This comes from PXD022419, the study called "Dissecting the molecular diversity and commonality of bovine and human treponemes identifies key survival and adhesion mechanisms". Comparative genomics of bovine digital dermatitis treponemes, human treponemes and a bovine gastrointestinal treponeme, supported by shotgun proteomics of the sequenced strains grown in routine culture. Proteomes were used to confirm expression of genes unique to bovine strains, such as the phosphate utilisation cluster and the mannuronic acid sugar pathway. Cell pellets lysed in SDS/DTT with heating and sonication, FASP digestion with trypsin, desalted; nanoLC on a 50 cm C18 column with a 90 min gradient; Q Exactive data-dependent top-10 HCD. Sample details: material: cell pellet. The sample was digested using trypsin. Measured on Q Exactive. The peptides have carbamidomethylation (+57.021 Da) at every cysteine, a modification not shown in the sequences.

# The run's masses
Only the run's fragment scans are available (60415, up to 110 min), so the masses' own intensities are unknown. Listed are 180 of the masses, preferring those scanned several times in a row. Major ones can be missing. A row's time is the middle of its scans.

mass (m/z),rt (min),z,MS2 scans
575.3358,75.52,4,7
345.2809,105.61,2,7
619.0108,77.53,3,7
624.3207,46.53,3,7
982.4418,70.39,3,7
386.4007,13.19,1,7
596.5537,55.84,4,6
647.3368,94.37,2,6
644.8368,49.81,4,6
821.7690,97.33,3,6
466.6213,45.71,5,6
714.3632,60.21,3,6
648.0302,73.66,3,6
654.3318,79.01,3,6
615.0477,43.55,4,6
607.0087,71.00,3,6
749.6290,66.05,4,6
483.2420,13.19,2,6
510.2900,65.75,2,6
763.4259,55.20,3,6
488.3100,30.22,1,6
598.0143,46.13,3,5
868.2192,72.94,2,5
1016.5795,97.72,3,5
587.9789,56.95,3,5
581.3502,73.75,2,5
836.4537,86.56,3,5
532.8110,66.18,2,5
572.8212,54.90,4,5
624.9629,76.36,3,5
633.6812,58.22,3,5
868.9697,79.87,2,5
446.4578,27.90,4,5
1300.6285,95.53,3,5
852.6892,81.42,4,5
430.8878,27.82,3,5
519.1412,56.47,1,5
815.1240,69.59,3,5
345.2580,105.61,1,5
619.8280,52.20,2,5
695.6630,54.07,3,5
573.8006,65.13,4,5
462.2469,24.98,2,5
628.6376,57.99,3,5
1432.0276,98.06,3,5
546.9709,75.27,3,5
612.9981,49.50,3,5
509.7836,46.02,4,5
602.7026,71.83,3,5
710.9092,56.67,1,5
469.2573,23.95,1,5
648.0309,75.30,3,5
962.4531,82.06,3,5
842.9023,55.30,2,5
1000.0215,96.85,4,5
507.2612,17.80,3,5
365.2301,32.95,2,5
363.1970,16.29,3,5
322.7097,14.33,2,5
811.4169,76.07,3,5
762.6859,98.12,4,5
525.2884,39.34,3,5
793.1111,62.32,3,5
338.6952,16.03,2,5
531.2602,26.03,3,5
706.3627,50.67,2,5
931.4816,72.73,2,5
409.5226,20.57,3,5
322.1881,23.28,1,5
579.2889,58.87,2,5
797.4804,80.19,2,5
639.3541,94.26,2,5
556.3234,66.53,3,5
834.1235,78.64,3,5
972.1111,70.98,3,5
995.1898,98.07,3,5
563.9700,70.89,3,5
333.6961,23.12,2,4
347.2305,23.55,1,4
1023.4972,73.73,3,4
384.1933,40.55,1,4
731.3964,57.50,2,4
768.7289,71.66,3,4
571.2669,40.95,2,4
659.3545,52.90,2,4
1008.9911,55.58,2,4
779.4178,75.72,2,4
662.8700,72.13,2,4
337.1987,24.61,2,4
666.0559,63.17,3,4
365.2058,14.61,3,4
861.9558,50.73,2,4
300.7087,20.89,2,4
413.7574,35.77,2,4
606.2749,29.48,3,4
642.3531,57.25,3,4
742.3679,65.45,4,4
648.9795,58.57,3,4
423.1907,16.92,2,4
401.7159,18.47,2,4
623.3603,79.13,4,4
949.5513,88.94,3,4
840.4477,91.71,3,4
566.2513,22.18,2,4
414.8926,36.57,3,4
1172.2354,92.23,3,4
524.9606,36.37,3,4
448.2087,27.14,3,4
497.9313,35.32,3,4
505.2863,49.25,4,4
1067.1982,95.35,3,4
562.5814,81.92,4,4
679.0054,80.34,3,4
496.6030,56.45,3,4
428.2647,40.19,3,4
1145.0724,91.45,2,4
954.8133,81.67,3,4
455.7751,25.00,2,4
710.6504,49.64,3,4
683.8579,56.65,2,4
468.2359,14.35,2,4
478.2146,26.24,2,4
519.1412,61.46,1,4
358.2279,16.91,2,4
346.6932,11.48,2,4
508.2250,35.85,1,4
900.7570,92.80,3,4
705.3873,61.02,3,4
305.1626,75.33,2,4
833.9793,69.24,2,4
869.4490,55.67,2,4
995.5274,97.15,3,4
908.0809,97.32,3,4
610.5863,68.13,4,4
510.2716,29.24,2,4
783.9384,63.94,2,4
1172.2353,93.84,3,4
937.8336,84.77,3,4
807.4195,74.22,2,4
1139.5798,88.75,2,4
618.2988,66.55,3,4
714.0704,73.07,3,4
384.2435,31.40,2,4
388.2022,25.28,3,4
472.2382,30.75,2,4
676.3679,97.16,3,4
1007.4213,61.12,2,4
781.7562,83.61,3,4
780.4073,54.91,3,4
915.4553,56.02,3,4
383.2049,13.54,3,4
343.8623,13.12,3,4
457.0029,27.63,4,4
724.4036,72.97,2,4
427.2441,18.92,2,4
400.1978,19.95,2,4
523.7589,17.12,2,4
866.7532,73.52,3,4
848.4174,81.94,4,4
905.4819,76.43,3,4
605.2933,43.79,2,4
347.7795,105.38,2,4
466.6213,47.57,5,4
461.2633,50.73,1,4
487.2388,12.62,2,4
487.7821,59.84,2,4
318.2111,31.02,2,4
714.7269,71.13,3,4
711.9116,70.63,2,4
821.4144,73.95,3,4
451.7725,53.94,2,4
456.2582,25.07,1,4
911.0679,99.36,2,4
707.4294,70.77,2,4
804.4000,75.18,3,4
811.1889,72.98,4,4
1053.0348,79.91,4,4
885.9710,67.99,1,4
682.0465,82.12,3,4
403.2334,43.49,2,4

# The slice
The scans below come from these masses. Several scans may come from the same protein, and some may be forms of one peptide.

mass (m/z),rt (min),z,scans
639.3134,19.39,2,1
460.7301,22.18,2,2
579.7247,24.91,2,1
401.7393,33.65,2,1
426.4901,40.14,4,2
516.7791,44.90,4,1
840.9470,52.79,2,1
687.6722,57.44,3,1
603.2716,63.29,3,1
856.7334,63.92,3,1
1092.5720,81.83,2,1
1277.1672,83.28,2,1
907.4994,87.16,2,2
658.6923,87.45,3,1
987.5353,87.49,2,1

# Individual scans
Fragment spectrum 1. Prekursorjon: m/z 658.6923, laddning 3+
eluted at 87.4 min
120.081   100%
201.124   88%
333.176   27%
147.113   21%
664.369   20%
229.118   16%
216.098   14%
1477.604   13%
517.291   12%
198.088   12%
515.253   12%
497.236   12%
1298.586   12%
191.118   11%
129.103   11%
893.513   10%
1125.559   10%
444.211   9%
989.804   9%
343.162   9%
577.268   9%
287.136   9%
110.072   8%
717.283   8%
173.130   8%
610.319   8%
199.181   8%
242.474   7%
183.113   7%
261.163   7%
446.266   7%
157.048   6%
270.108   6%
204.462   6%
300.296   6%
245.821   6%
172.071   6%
Assigned peaks:
ion	m/z
y1 +K	147.113
y3 +GE	333.176
y4 +L	446.266
y5 +A	517.291
y6 +F	664.369
b2 +DI	229.118
b3 +N	343.162
b4 +T	444.211
b5 +A	515.253
y1-H2O	129.103
b5-H2O	497.236
b6-H2O	610.319
a2	201.124
GN internal	172.071
NT-H2O internal	198.088
NT internal	216.098
NTA internal	287.136
immonium F	120.081
Sequence: DINTAIIDLGGNIFALGEK
Probability: 0.99
Source protein: FAD:protein FMN transferase (apbE, A0A0B7GS75, Treponema phagedenis)

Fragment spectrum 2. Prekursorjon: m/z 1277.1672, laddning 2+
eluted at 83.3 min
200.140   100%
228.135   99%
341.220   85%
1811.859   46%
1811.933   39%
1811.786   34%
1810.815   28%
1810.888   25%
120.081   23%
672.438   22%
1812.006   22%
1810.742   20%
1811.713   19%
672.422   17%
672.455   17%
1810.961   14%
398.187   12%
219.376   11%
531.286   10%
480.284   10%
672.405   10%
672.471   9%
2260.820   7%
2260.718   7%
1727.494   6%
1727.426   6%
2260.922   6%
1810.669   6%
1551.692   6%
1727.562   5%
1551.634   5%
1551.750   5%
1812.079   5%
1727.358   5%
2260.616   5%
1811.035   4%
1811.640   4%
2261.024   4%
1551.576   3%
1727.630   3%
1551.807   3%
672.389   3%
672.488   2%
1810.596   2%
Assigned peaks:
ion	m/z
y6	672.438
y15	1810.888
b2 +NI	228.135
b3 +L	341.220
b5-NH3	480.284
a2	200.140
immonium F	120.081
Sequence: NILVGFVPWNGYNYEDAILISR
Probability: 0.60
Other possibilities: other - 0.40
Source protein: DNA-directed RNA polymerase subunit beta (rpoB, A0A0B7GX19, Treponema phagedenis), if the peptide is right

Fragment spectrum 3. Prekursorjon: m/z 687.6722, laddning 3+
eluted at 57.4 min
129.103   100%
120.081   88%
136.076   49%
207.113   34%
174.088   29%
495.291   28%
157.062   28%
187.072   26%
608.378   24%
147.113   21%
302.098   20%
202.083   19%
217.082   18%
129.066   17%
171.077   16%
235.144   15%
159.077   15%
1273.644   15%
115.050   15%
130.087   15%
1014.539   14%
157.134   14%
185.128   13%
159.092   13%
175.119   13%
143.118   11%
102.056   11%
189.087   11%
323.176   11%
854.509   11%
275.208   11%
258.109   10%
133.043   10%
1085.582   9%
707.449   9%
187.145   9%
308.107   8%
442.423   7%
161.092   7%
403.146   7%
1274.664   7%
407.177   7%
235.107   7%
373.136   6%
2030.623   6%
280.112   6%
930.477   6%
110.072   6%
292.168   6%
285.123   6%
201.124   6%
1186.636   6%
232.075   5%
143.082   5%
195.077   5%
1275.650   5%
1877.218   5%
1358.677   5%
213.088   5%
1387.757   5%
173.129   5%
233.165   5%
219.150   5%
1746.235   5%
Assigned peaks:
ion	m/z
y1 +K	147.113
y2 +K	275.208
y4 +GY	495.291
y5 +L	608.378
y6 +V	707.449
y7 +F	854.509
y8 +C	1014.539
y9 +A	1085.582
y10 +T	1186.636
y11 +S	1273.644
y17^2	930.477
b2 +NS	202.083
y1-H2O	129.103
y1-NH3	130.087
b3-H2O	285.123
a2	174.088
ADA internal	258.109
DAD internal	302.098
DADA internal	373.136
TDAD internal	403.146
CFV internal	407.177
immonium F	120.081
immonium C(cam)	133.043
immonium Y	136.076
Sequence: NSTDADALSTACFVLGYKK
Probability: 0.99
Source protein: FAD:protein FMN transferase (apbE, A0A0B7GS75, Treponema phagedenis)

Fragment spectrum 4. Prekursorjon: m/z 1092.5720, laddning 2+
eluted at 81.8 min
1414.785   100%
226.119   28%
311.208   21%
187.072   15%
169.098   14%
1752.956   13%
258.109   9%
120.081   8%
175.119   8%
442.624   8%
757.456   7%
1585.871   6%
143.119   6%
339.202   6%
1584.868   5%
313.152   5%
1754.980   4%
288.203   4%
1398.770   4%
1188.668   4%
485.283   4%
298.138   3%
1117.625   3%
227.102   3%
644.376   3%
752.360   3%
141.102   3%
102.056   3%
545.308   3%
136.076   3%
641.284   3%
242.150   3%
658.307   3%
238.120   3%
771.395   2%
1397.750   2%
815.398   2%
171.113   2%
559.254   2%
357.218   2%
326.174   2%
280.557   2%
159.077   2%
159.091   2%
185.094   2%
Assigned peaks:
ion	m/z
y1 +R	175.119
y2 +L	288.203
y4 +QE	545.308
y5 +V	644.376
y6 +L	757.456
y9 +FNV	1117.625
y10 +A	1188.668
y12 +PE	1414.785
y14 +GI	1584.868
y16 +PA	1752.956
b2 +GE	187.072
b3 +A	258.109
y12-NH3	1397.750
b9-H2O	752.360
a2	159.077
PA-CO internal	141.102
GI-CO internal	143.119
PA internal	169.098
GI internal	171.113
SP internal	185.094
PAG internal	226.119
PE internal	227.102
AGI internal	242.150
PEA internal	298.138
SPAG internal	313.152
PAGI internal	339.202
PEAFN internal	559.254
immonium E	102.056
immonium F	120.081
y14 iso1	1585.871
Sequence: GEASSPAGIPEAFNVLVQELR
Probability: 0.99
Source protein: DNA-directed RNA polymerase subunit beta (rpoB, A0A0B7GX19, Treponema phagedenis)

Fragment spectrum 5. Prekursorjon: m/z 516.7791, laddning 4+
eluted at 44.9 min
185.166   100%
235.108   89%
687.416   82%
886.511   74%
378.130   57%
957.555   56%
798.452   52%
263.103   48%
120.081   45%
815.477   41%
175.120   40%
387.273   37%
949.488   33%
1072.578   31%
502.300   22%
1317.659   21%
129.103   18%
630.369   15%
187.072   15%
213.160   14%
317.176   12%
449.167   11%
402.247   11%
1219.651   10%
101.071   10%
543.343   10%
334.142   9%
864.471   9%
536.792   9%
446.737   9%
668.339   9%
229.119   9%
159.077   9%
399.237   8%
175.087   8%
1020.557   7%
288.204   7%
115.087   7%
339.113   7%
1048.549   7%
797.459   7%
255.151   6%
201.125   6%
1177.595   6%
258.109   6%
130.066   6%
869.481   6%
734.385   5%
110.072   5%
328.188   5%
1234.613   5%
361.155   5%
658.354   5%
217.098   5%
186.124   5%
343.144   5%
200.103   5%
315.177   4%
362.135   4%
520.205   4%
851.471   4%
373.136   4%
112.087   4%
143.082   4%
Assigned peaks:
ion	m/z
y1 +R	175.120
y3 +VQ	402.247
b6	658.354
b8^2 +PH	446.737
b9 +G	949.488
b10 +V	1048.549
b11 +E	1177.595
b12 +G	1234.613
b13^2 +T	668.339
y8-H2O	869.481
b13-H2O	1317.659
a10	1020.557
immonium Q	101.071
immonium H	110.072
immonium R-NH3	112.087
Sequence: DSSLRVPHGVEGTVIDVQR
Probability: 0.90
Source protein: DNA-directed RNA polymerase subunit beta (rpoB, A0A0B7GX19, Treponema phagedenis)
Further peaks fit a co-eluting peptide: VIDFDAAQGKDVLR [z=3] - b2 213.160, y2 288.204, b3 328.188, y3 387.273, y4 502.300, y6 687.416, y7 815.477, y8 886.511, y9 957.555, y10 1072.578, y11 1219.651

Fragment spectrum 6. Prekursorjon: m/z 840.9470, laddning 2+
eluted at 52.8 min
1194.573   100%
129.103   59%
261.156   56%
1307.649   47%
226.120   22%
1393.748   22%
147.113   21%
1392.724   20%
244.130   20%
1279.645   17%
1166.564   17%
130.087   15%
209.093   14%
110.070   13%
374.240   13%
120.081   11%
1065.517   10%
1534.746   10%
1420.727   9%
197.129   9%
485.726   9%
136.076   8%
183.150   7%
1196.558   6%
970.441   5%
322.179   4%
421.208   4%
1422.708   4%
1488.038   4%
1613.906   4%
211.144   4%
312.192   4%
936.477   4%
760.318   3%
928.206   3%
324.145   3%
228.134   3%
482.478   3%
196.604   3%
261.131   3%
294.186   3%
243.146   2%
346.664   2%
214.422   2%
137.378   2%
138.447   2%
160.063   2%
Assigned peaks:
ion	m/z
y1 +K	147.113
y2 +N	261.156
y3 +I	374.240
b3 +(-17.03)-QIP	322.179
b8	936.477
b9 +E	1065.517
b10 +E	1194.573
b11 +I	1307.649
b12 +I	1420.727
y1-H2O	129.103
y1-NH3	130.087
y2-H2O	243.146
y2-NH3	244.130
a2	197.129
a3	294.186
a10	1166.564
IP-CO internal	183.150
IP internal	211.144
IN internal	228.134
PLT internal	312.192
Sequence: (-17.03)-QIPLTERDEEIINK
Probability: 0.99
Source protein: DNA-directed RNA polymerase subunit beta (rpoB, A0A0B7GX19, Treponema phagedenis)

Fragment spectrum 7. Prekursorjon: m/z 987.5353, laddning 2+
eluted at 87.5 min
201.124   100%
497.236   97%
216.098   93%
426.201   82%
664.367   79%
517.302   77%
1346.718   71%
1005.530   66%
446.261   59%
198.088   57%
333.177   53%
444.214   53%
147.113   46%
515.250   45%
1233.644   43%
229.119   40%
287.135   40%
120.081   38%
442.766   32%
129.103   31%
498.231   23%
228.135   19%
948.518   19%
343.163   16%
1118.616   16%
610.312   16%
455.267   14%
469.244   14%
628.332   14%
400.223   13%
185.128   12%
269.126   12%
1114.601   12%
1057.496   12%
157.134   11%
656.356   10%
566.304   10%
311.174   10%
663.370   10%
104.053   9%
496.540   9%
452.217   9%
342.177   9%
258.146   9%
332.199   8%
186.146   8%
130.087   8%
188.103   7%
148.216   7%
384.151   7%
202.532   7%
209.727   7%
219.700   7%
The same neutral mass as scan 1, in a different charge state and at about the same time. The peaks in common include scan 1's b3, b4, b5, y1, y3, y4, y5 and y6.
Assigned peaks:
ion	m/z
y1 +K	147.113
y3 +GE	333.177
y4 +L	446.261
y5 +A	517.302
y6 +F	664.367
y9 +GNI	948.518
y10 +G	1005.530
y11 +L	1118.616
y12 +D	1233.644
y13 +I	1346.718
b2 +DI	229.119
b3 +N	343.163
b4 +T	444.214
b5 +A	515.250
b6 +I	628.332
y1-H2O	129.103
y1-NH3	130.087
y2-H2O	258.146
b4-H2O	426.201
b5-H2O	497.236
b6-H2O	610.312
a2	201.124
AI-CO internal	157.134
AI internal	185.128
NT-CO internal	188.103
NT-H2O internal	198.088
NT internal	216.098
IN internal	228.135
NTA-H2O internal	269.126
NTA internal	287.135
IFA internal	332.199
LGGN internal	342.177
immonium F	120.081
Sequence: DINTAIIDLGGNIFALGEK
Probability: 0.99
Source protein: FAD:protein FMN transferase (apbE, A0A0B7GS75, Treponema phagedenis)

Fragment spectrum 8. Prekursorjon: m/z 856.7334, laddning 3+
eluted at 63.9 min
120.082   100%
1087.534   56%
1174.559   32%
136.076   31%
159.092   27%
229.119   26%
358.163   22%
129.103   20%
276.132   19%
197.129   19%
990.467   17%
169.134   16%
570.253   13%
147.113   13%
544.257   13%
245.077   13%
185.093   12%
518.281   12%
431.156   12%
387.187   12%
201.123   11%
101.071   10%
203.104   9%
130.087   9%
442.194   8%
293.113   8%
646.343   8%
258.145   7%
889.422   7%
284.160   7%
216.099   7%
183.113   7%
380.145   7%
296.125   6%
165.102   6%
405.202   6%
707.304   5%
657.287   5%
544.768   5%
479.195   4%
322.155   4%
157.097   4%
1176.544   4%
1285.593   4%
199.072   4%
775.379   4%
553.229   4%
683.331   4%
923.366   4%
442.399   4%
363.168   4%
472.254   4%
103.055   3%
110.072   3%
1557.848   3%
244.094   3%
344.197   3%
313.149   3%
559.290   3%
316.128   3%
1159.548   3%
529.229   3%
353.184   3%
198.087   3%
Assigned peaks:
ion	m/z
y1 +K	147.113
y3 +EE	405.202
y3^2	203.104
y4 +I	518.281
y5 +Q	646.343
y6 +E	775.379
y7 +N	889.422
y8 +T	990.467
y9 +P	1087.534
y9^2	544.257
y10 +S	1174.559
b2 +LD	229.119
b3 +E	358.163
b5 +WY	707.304
b7 +ES	923.366
y1-H2O	129.103
y1-NH3	130.087
y2-H2O	258.145
y3-H2O	387.187
y11-NH3	1285.593
a2	201.123
SP-CO internal	157.097
PV-CO internal	169.134
SP internal	185.093
PV internal	197.129
QS-H2O internal	198.087
QS internal	216.099
NE internal	244.094
DE internal	245.077
FQ internal	276.132
SPV internal	284.160
YE internal	293.113
QSP internal	313.149
EW internal	316.128
PVF internal	344.197
FQS internal	363.168
YES internal	380.145
DEW internal	431.156
PTNE internal	442.194
PVFQ internal	472.254
EWY internal	479.195
PVFQS internal	559.290
PTNEQ internal	570.253
immonium Q	101.071
immonium F	120.082
immonium Y	136.076
immonium W	159.092
Sequence: LDEWYESPVFQSPTNEQIEEK
Probability: 0.99
Source protein: DNA-directed RNA polymerase subunit beta (rpoB, A0A0B7GX19, Treponema phagedenis)

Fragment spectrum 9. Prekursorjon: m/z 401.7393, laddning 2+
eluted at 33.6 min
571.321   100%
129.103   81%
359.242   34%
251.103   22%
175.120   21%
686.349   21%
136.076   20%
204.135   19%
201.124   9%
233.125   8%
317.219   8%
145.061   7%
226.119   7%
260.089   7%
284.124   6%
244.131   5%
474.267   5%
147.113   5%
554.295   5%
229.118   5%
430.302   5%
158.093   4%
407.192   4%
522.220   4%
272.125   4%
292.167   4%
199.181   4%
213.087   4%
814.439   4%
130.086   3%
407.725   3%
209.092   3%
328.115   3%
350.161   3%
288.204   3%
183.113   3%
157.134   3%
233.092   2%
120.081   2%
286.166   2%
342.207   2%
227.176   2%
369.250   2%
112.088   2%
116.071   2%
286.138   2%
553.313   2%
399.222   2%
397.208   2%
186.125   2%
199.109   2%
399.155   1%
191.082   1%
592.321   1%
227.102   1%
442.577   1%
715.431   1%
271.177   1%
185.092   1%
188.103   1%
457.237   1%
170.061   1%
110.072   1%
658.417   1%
Assigned peaks:
ion	m/z
y1 +K	147.113
y2 +G	204.135
y3 +I	317.219
y4 +L	430.302
y6 +DI	658.417
y7 +G	715.431
b2 +SG	145.061
b3 +D	260.089
y1-H2O	129.103
y1-NH3	130.086
y2-H2O	186.125
Sequence: SGDILIGK
Probability: 0.90
Source protein: DNA-directed RNA polymerase subunit beta (rpoB, A0A0B7GX19, Treponema phagedenis)
Further peaks fit a co-eluting peptide: IDYKDPDALR [z=3] - y1 175.120, b2 229.118, y2 288.204, y3 359.242, y4 474.267, y5 571.321, y6 686.349, y7 814.439

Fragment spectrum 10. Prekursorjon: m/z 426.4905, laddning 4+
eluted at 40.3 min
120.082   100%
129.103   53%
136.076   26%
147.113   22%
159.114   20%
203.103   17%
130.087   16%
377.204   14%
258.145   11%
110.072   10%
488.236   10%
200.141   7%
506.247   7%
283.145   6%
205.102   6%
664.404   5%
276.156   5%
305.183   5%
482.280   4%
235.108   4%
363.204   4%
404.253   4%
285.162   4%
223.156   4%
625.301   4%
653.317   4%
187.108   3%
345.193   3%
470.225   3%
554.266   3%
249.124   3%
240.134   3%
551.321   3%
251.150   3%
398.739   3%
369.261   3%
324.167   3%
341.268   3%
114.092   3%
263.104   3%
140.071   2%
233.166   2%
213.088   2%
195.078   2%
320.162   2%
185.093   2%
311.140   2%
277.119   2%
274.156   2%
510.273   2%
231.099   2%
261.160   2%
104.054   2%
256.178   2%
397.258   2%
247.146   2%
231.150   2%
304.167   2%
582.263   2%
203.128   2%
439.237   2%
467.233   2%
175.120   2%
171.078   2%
Assigned peaks:
ion	m/z
y1 +K	147.113
y3 +HI	397.258
b2 +RV	256.178
b3 +I	369.261
b8^2	510.273
y1-H2O	129.103
y1-NH3	130.087
a3	341.268
SVH internal	324.167
immonium M	104.054
immonium H	110.072
immonium F	120.082
Sequence: RVIKEDMFTSVHIK
Probability: 0.45
Other possibilities: RVLKEDMFTSVHIK - 0.45
Source protein: DNA-directed RNA polymerase subunit beta (rpoB, A0A0B7GX19, Treponema phagedenis)
Further peaks fit a co-eluting peptide: AKYFDFETEK [z=3] - b2 200.141, y2 276.156, b3 363.204, y3 377.204, y4 506.247, b5 625.301, y5 653.317

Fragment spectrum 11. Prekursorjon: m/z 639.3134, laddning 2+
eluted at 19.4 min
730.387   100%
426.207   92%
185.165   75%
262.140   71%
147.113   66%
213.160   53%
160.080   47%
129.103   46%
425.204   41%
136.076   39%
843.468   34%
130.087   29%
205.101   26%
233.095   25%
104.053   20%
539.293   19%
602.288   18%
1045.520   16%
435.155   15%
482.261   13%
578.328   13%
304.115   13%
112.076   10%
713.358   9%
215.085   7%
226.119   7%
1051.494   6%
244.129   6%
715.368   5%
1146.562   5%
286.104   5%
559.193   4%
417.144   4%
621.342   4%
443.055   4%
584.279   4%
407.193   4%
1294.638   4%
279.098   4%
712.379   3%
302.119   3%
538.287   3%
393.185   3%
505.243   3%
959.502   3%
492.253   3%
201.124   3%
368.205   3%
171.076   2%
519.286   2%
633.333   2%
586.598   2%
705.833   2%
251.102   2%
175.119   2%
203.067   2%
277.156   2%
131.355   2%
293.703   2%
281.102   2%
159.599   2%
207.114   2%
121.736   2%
Assigned peaks:
ion	m/z
y1 +K	147.113
y4 +RSE	519.286
y5 +N	633.333
y6 +P	730.387
y7 +I	843.468
y9 +SD	1045.520
y10 +T	1146.562
b2 +MT	233.095
b4 +SD	435.155
y1-H2O	129.103
y1-NH3	130.087
y6-H2O	712.379
y6-NH3	713.358
b2-H2O	215.085
b3-H2O	302.119
b4-H2O	417.144
a2	205.101
TSD-H2O internal	286.104
TSD internal	304.115
PNR internal	368.205
PNRSE internal	584.279
immonium M	104.053
Sequence: MTSDIPNRSEK
Probability: 0.99
Source protein: DNA-directed RNA polymerase subunit beta (rpoB, A0A0B7GX19, Treponema phagedenis)

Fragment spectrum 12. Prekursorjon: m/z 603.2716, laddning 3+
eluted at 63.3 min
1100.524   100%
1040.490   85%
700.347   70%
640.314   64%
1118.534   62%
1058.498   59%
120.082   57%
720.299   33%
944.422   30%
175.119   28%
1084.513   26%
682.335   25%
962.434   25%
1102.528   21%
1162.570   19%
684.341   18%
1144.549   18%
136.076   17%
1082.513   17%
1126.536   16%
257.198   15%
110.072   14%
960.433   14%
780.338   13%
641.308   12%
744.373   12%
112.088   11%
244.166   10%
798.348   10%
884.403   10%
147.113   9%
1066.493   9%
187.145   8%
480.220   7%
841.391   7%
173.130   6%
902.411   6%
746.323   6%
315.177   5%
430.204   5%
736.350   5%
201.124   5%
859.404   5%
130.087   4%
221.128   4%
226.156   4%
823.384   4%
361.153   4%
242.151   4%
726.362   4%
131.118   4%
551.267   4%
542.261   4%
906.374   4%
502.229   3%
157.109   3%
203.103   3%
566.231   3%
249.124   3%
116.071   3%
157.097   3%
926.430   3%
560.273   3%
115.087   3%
Assigned peaks: no ion series assigned
Sequence: no peptide assigned

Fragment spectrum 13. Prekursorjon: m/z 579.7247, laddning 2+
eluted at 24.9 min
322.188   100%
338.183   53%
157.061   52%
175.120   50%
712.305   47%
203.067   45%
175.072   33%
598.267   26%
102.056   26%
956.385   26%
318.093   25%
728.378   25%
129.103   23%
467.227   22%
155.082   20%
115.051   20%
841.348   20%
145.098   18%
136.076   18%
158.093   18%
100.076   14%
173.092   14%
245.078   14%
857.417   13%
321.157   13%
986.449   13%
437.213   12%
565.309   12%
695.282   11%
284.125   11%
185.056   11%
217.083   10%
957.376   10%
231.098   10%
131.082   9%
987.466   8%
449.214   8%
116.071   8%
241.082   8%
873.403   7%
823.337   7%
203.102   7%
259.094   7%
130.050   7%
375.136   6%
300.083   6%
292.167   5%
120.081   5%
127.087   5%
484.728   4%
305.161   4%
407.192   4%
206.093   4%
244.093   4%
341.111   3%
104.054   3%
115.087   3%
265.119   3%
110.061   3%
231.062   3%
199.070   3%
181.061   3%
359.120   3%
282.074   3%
Assigned peaks:
ion	m/z
y1 +R	175.120
y2 +Y	338.183
y3 +E	467.227
y4 +M	598.267
y5 +N	712.305
y6 +E	841.348
y7 +D	956.385
b2 +SD	203.067
b3 +D	318.093
y1-NH3	158.093
y2-NH3	321.157
y3-H2O	449.214
y5-NH3	695.282
y6-H2O	823.337
b2-H2O	185.056
b3-H2O	300.083
a2	175.072
DE-CO internal	217.083
DD internal	231.062
EN internal	244.093
DE internal	245.078
DEN-H2O internal	341.111
DEN internal	359.120
ENM internal	375.136
immonium E	102.056
immonium M	104.054
immonium Y	136.076
Sequence: SDDENMEYR
Probability: 0.99
Source protein: DNA-directed RNA polymerase subunit beta (rpoB, A0A0B7GX19, Treponema phagedenis)
Further peaks fit a co-eluting peptide: ATEEYKDFR [z=2] - b2 173.092, y2 322.188, y3 437.213, y4 565.309, y5 728.378, y6 857.417

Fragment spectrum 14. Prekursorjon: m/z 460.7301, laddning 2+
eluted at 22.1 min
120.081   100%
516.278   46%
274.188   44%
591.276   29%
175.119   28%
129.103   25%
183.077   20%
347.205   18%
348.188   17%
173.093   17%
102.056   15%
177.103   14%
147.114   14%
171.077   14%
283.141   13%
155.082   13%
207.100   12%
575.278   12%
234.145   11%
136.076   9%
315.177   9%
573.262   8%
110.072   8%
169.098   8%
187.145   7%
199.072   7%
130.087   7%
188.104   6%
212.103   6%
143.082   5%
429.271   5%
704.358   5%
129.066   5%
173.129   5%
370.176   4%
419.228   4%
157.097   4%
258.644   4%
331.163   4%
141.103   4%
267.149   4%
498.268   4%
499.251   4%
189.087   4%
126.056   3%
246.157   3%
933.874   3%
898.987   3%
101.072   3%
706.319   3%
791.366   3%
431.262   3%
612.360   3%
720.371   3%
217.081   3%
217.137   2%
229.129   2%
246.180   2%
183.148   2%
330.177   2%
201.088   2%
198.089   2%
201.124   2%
Assigned peaks:
ion	m/z
y1 +K	147.114
y2 +S	234.145
y3 +N	348.188
y4 +A	419.228
y5 +P	516.278
y5^2	258.644
y7 +GF	720.371
b2 +EA	201.088
b6	573.262
y1-H2O	129.103
y1-NH3	130.087
y3-H2O	330.177
y3-NH3	331.163
y5-H2O	498.268
y5-NH3	499.251
b2-H2O	183.077
a1	102.056
a2	173.093
AG-CO internal	101.072
AG internal	129.066
PA-CO internal	141.103
PA internal	169.098
PAN internal	283.141
PANS internal	370.176
immonium F	120.081
Sequence: EAGFPANSK
Probability: 0.99
Source protein: DNA-directed RNA polymerase subunit beta (rpoB, A0A0B7GX19, Treponema phagedenis)

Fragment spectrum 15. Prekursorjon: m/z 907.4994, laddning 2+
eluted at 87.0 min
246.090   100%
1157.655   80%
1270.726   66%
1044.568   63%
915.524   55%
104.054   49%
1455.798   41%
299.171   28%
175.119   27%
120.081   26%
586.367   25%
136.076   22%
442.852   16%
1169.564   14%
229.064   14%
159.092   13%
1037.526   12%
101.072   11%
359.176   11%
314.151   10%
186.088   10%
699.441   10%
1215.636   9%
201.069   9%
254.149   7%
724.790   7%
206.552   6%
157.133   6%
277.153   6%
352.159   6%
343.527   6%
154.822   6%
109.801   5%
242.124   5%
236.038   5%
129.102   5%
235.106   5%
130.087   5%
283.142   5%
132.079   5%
Assigned peaks:
ion	m/z
y1 +R	175.119
y6	586.367
y7 +L	699.441
y9 +SE	915.524
y10 +E	1044.568
y11 +L	1157.655
y12 +I	1270.726
y14 +GQ	1455.798
b2 +MN	246.090
b3 +I	359.176
b2-NH3	229.064
GQ internal	186.088
IGQ internal	299.171
immonium Q	101.072
immonium M	104.054
Sequence: MNIGQILESELGLAGLR
Probability: 0.99
Source protein: DNA-directed RNA polymerase subunit beta (rpoB, A0A0B7GX19, Treponema phagedenis)

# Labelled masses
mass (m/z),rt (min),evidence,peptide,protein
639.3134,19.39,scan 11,MTSDIPNRSEK,rpoB
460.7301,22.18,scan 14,EAGFPANSK,rpoB
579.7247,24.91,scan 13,SDDENMEYR,rpoB
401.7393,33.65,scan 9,SGDILIGK,rpoB
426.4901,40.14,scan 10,RVIKEDMFTSVHIK (I or L uncertain),rpoB
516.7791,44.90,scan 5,DSSLRVPHGVEGTVIDVQR,rpoB
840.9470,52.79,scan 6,(-17.03)-QIPLTERDEEIINK,rpoB
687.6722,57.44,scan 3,NSTDADALSTACFVLGYKK,apbE
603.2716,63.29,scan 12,no label,-
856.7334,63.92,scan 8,LDEWYESPVFQSPTNEQIEEK,rpoB
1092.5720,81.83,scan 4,GEASSPAGIPEAFNVLVQELR,rpoB
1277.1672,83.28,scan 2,NILVGFVPWNGYNYEDAILISR (uncertain),"rpoB, if the peptide is right"
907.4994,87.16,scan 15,MNIGQILESELGLAGLR,rpoB
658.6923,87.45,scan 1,DINTAIIDLGGNIFALGEK,apbE
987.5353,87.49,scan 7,DINTAIIDLGGNIFALGEK,apbE

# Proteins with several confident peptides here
- Scans 1, 3 and 7: 2 peptides of FAD:protein FMN transferase (apbE, A0A0B7GS75, Treponema phagedenis). These scans cover residues 190-208 and 281-299 of its 342 residues.
- Scans 4, 5, 6, 8, 9, 10, 11, 13, 14 and 15: 10 peptides of DNA-directed RNA polymerase subunit beta (rpoB, A0A0B7GX19, Treponema phagedenis). These scans cover residues 708-716, 785-798, 814-824, 843-850, 879-897, 971-1008, 1011-1019, 1121-1141 and 1156-1169 of its 1174 residues. Scan 2 may belong here too.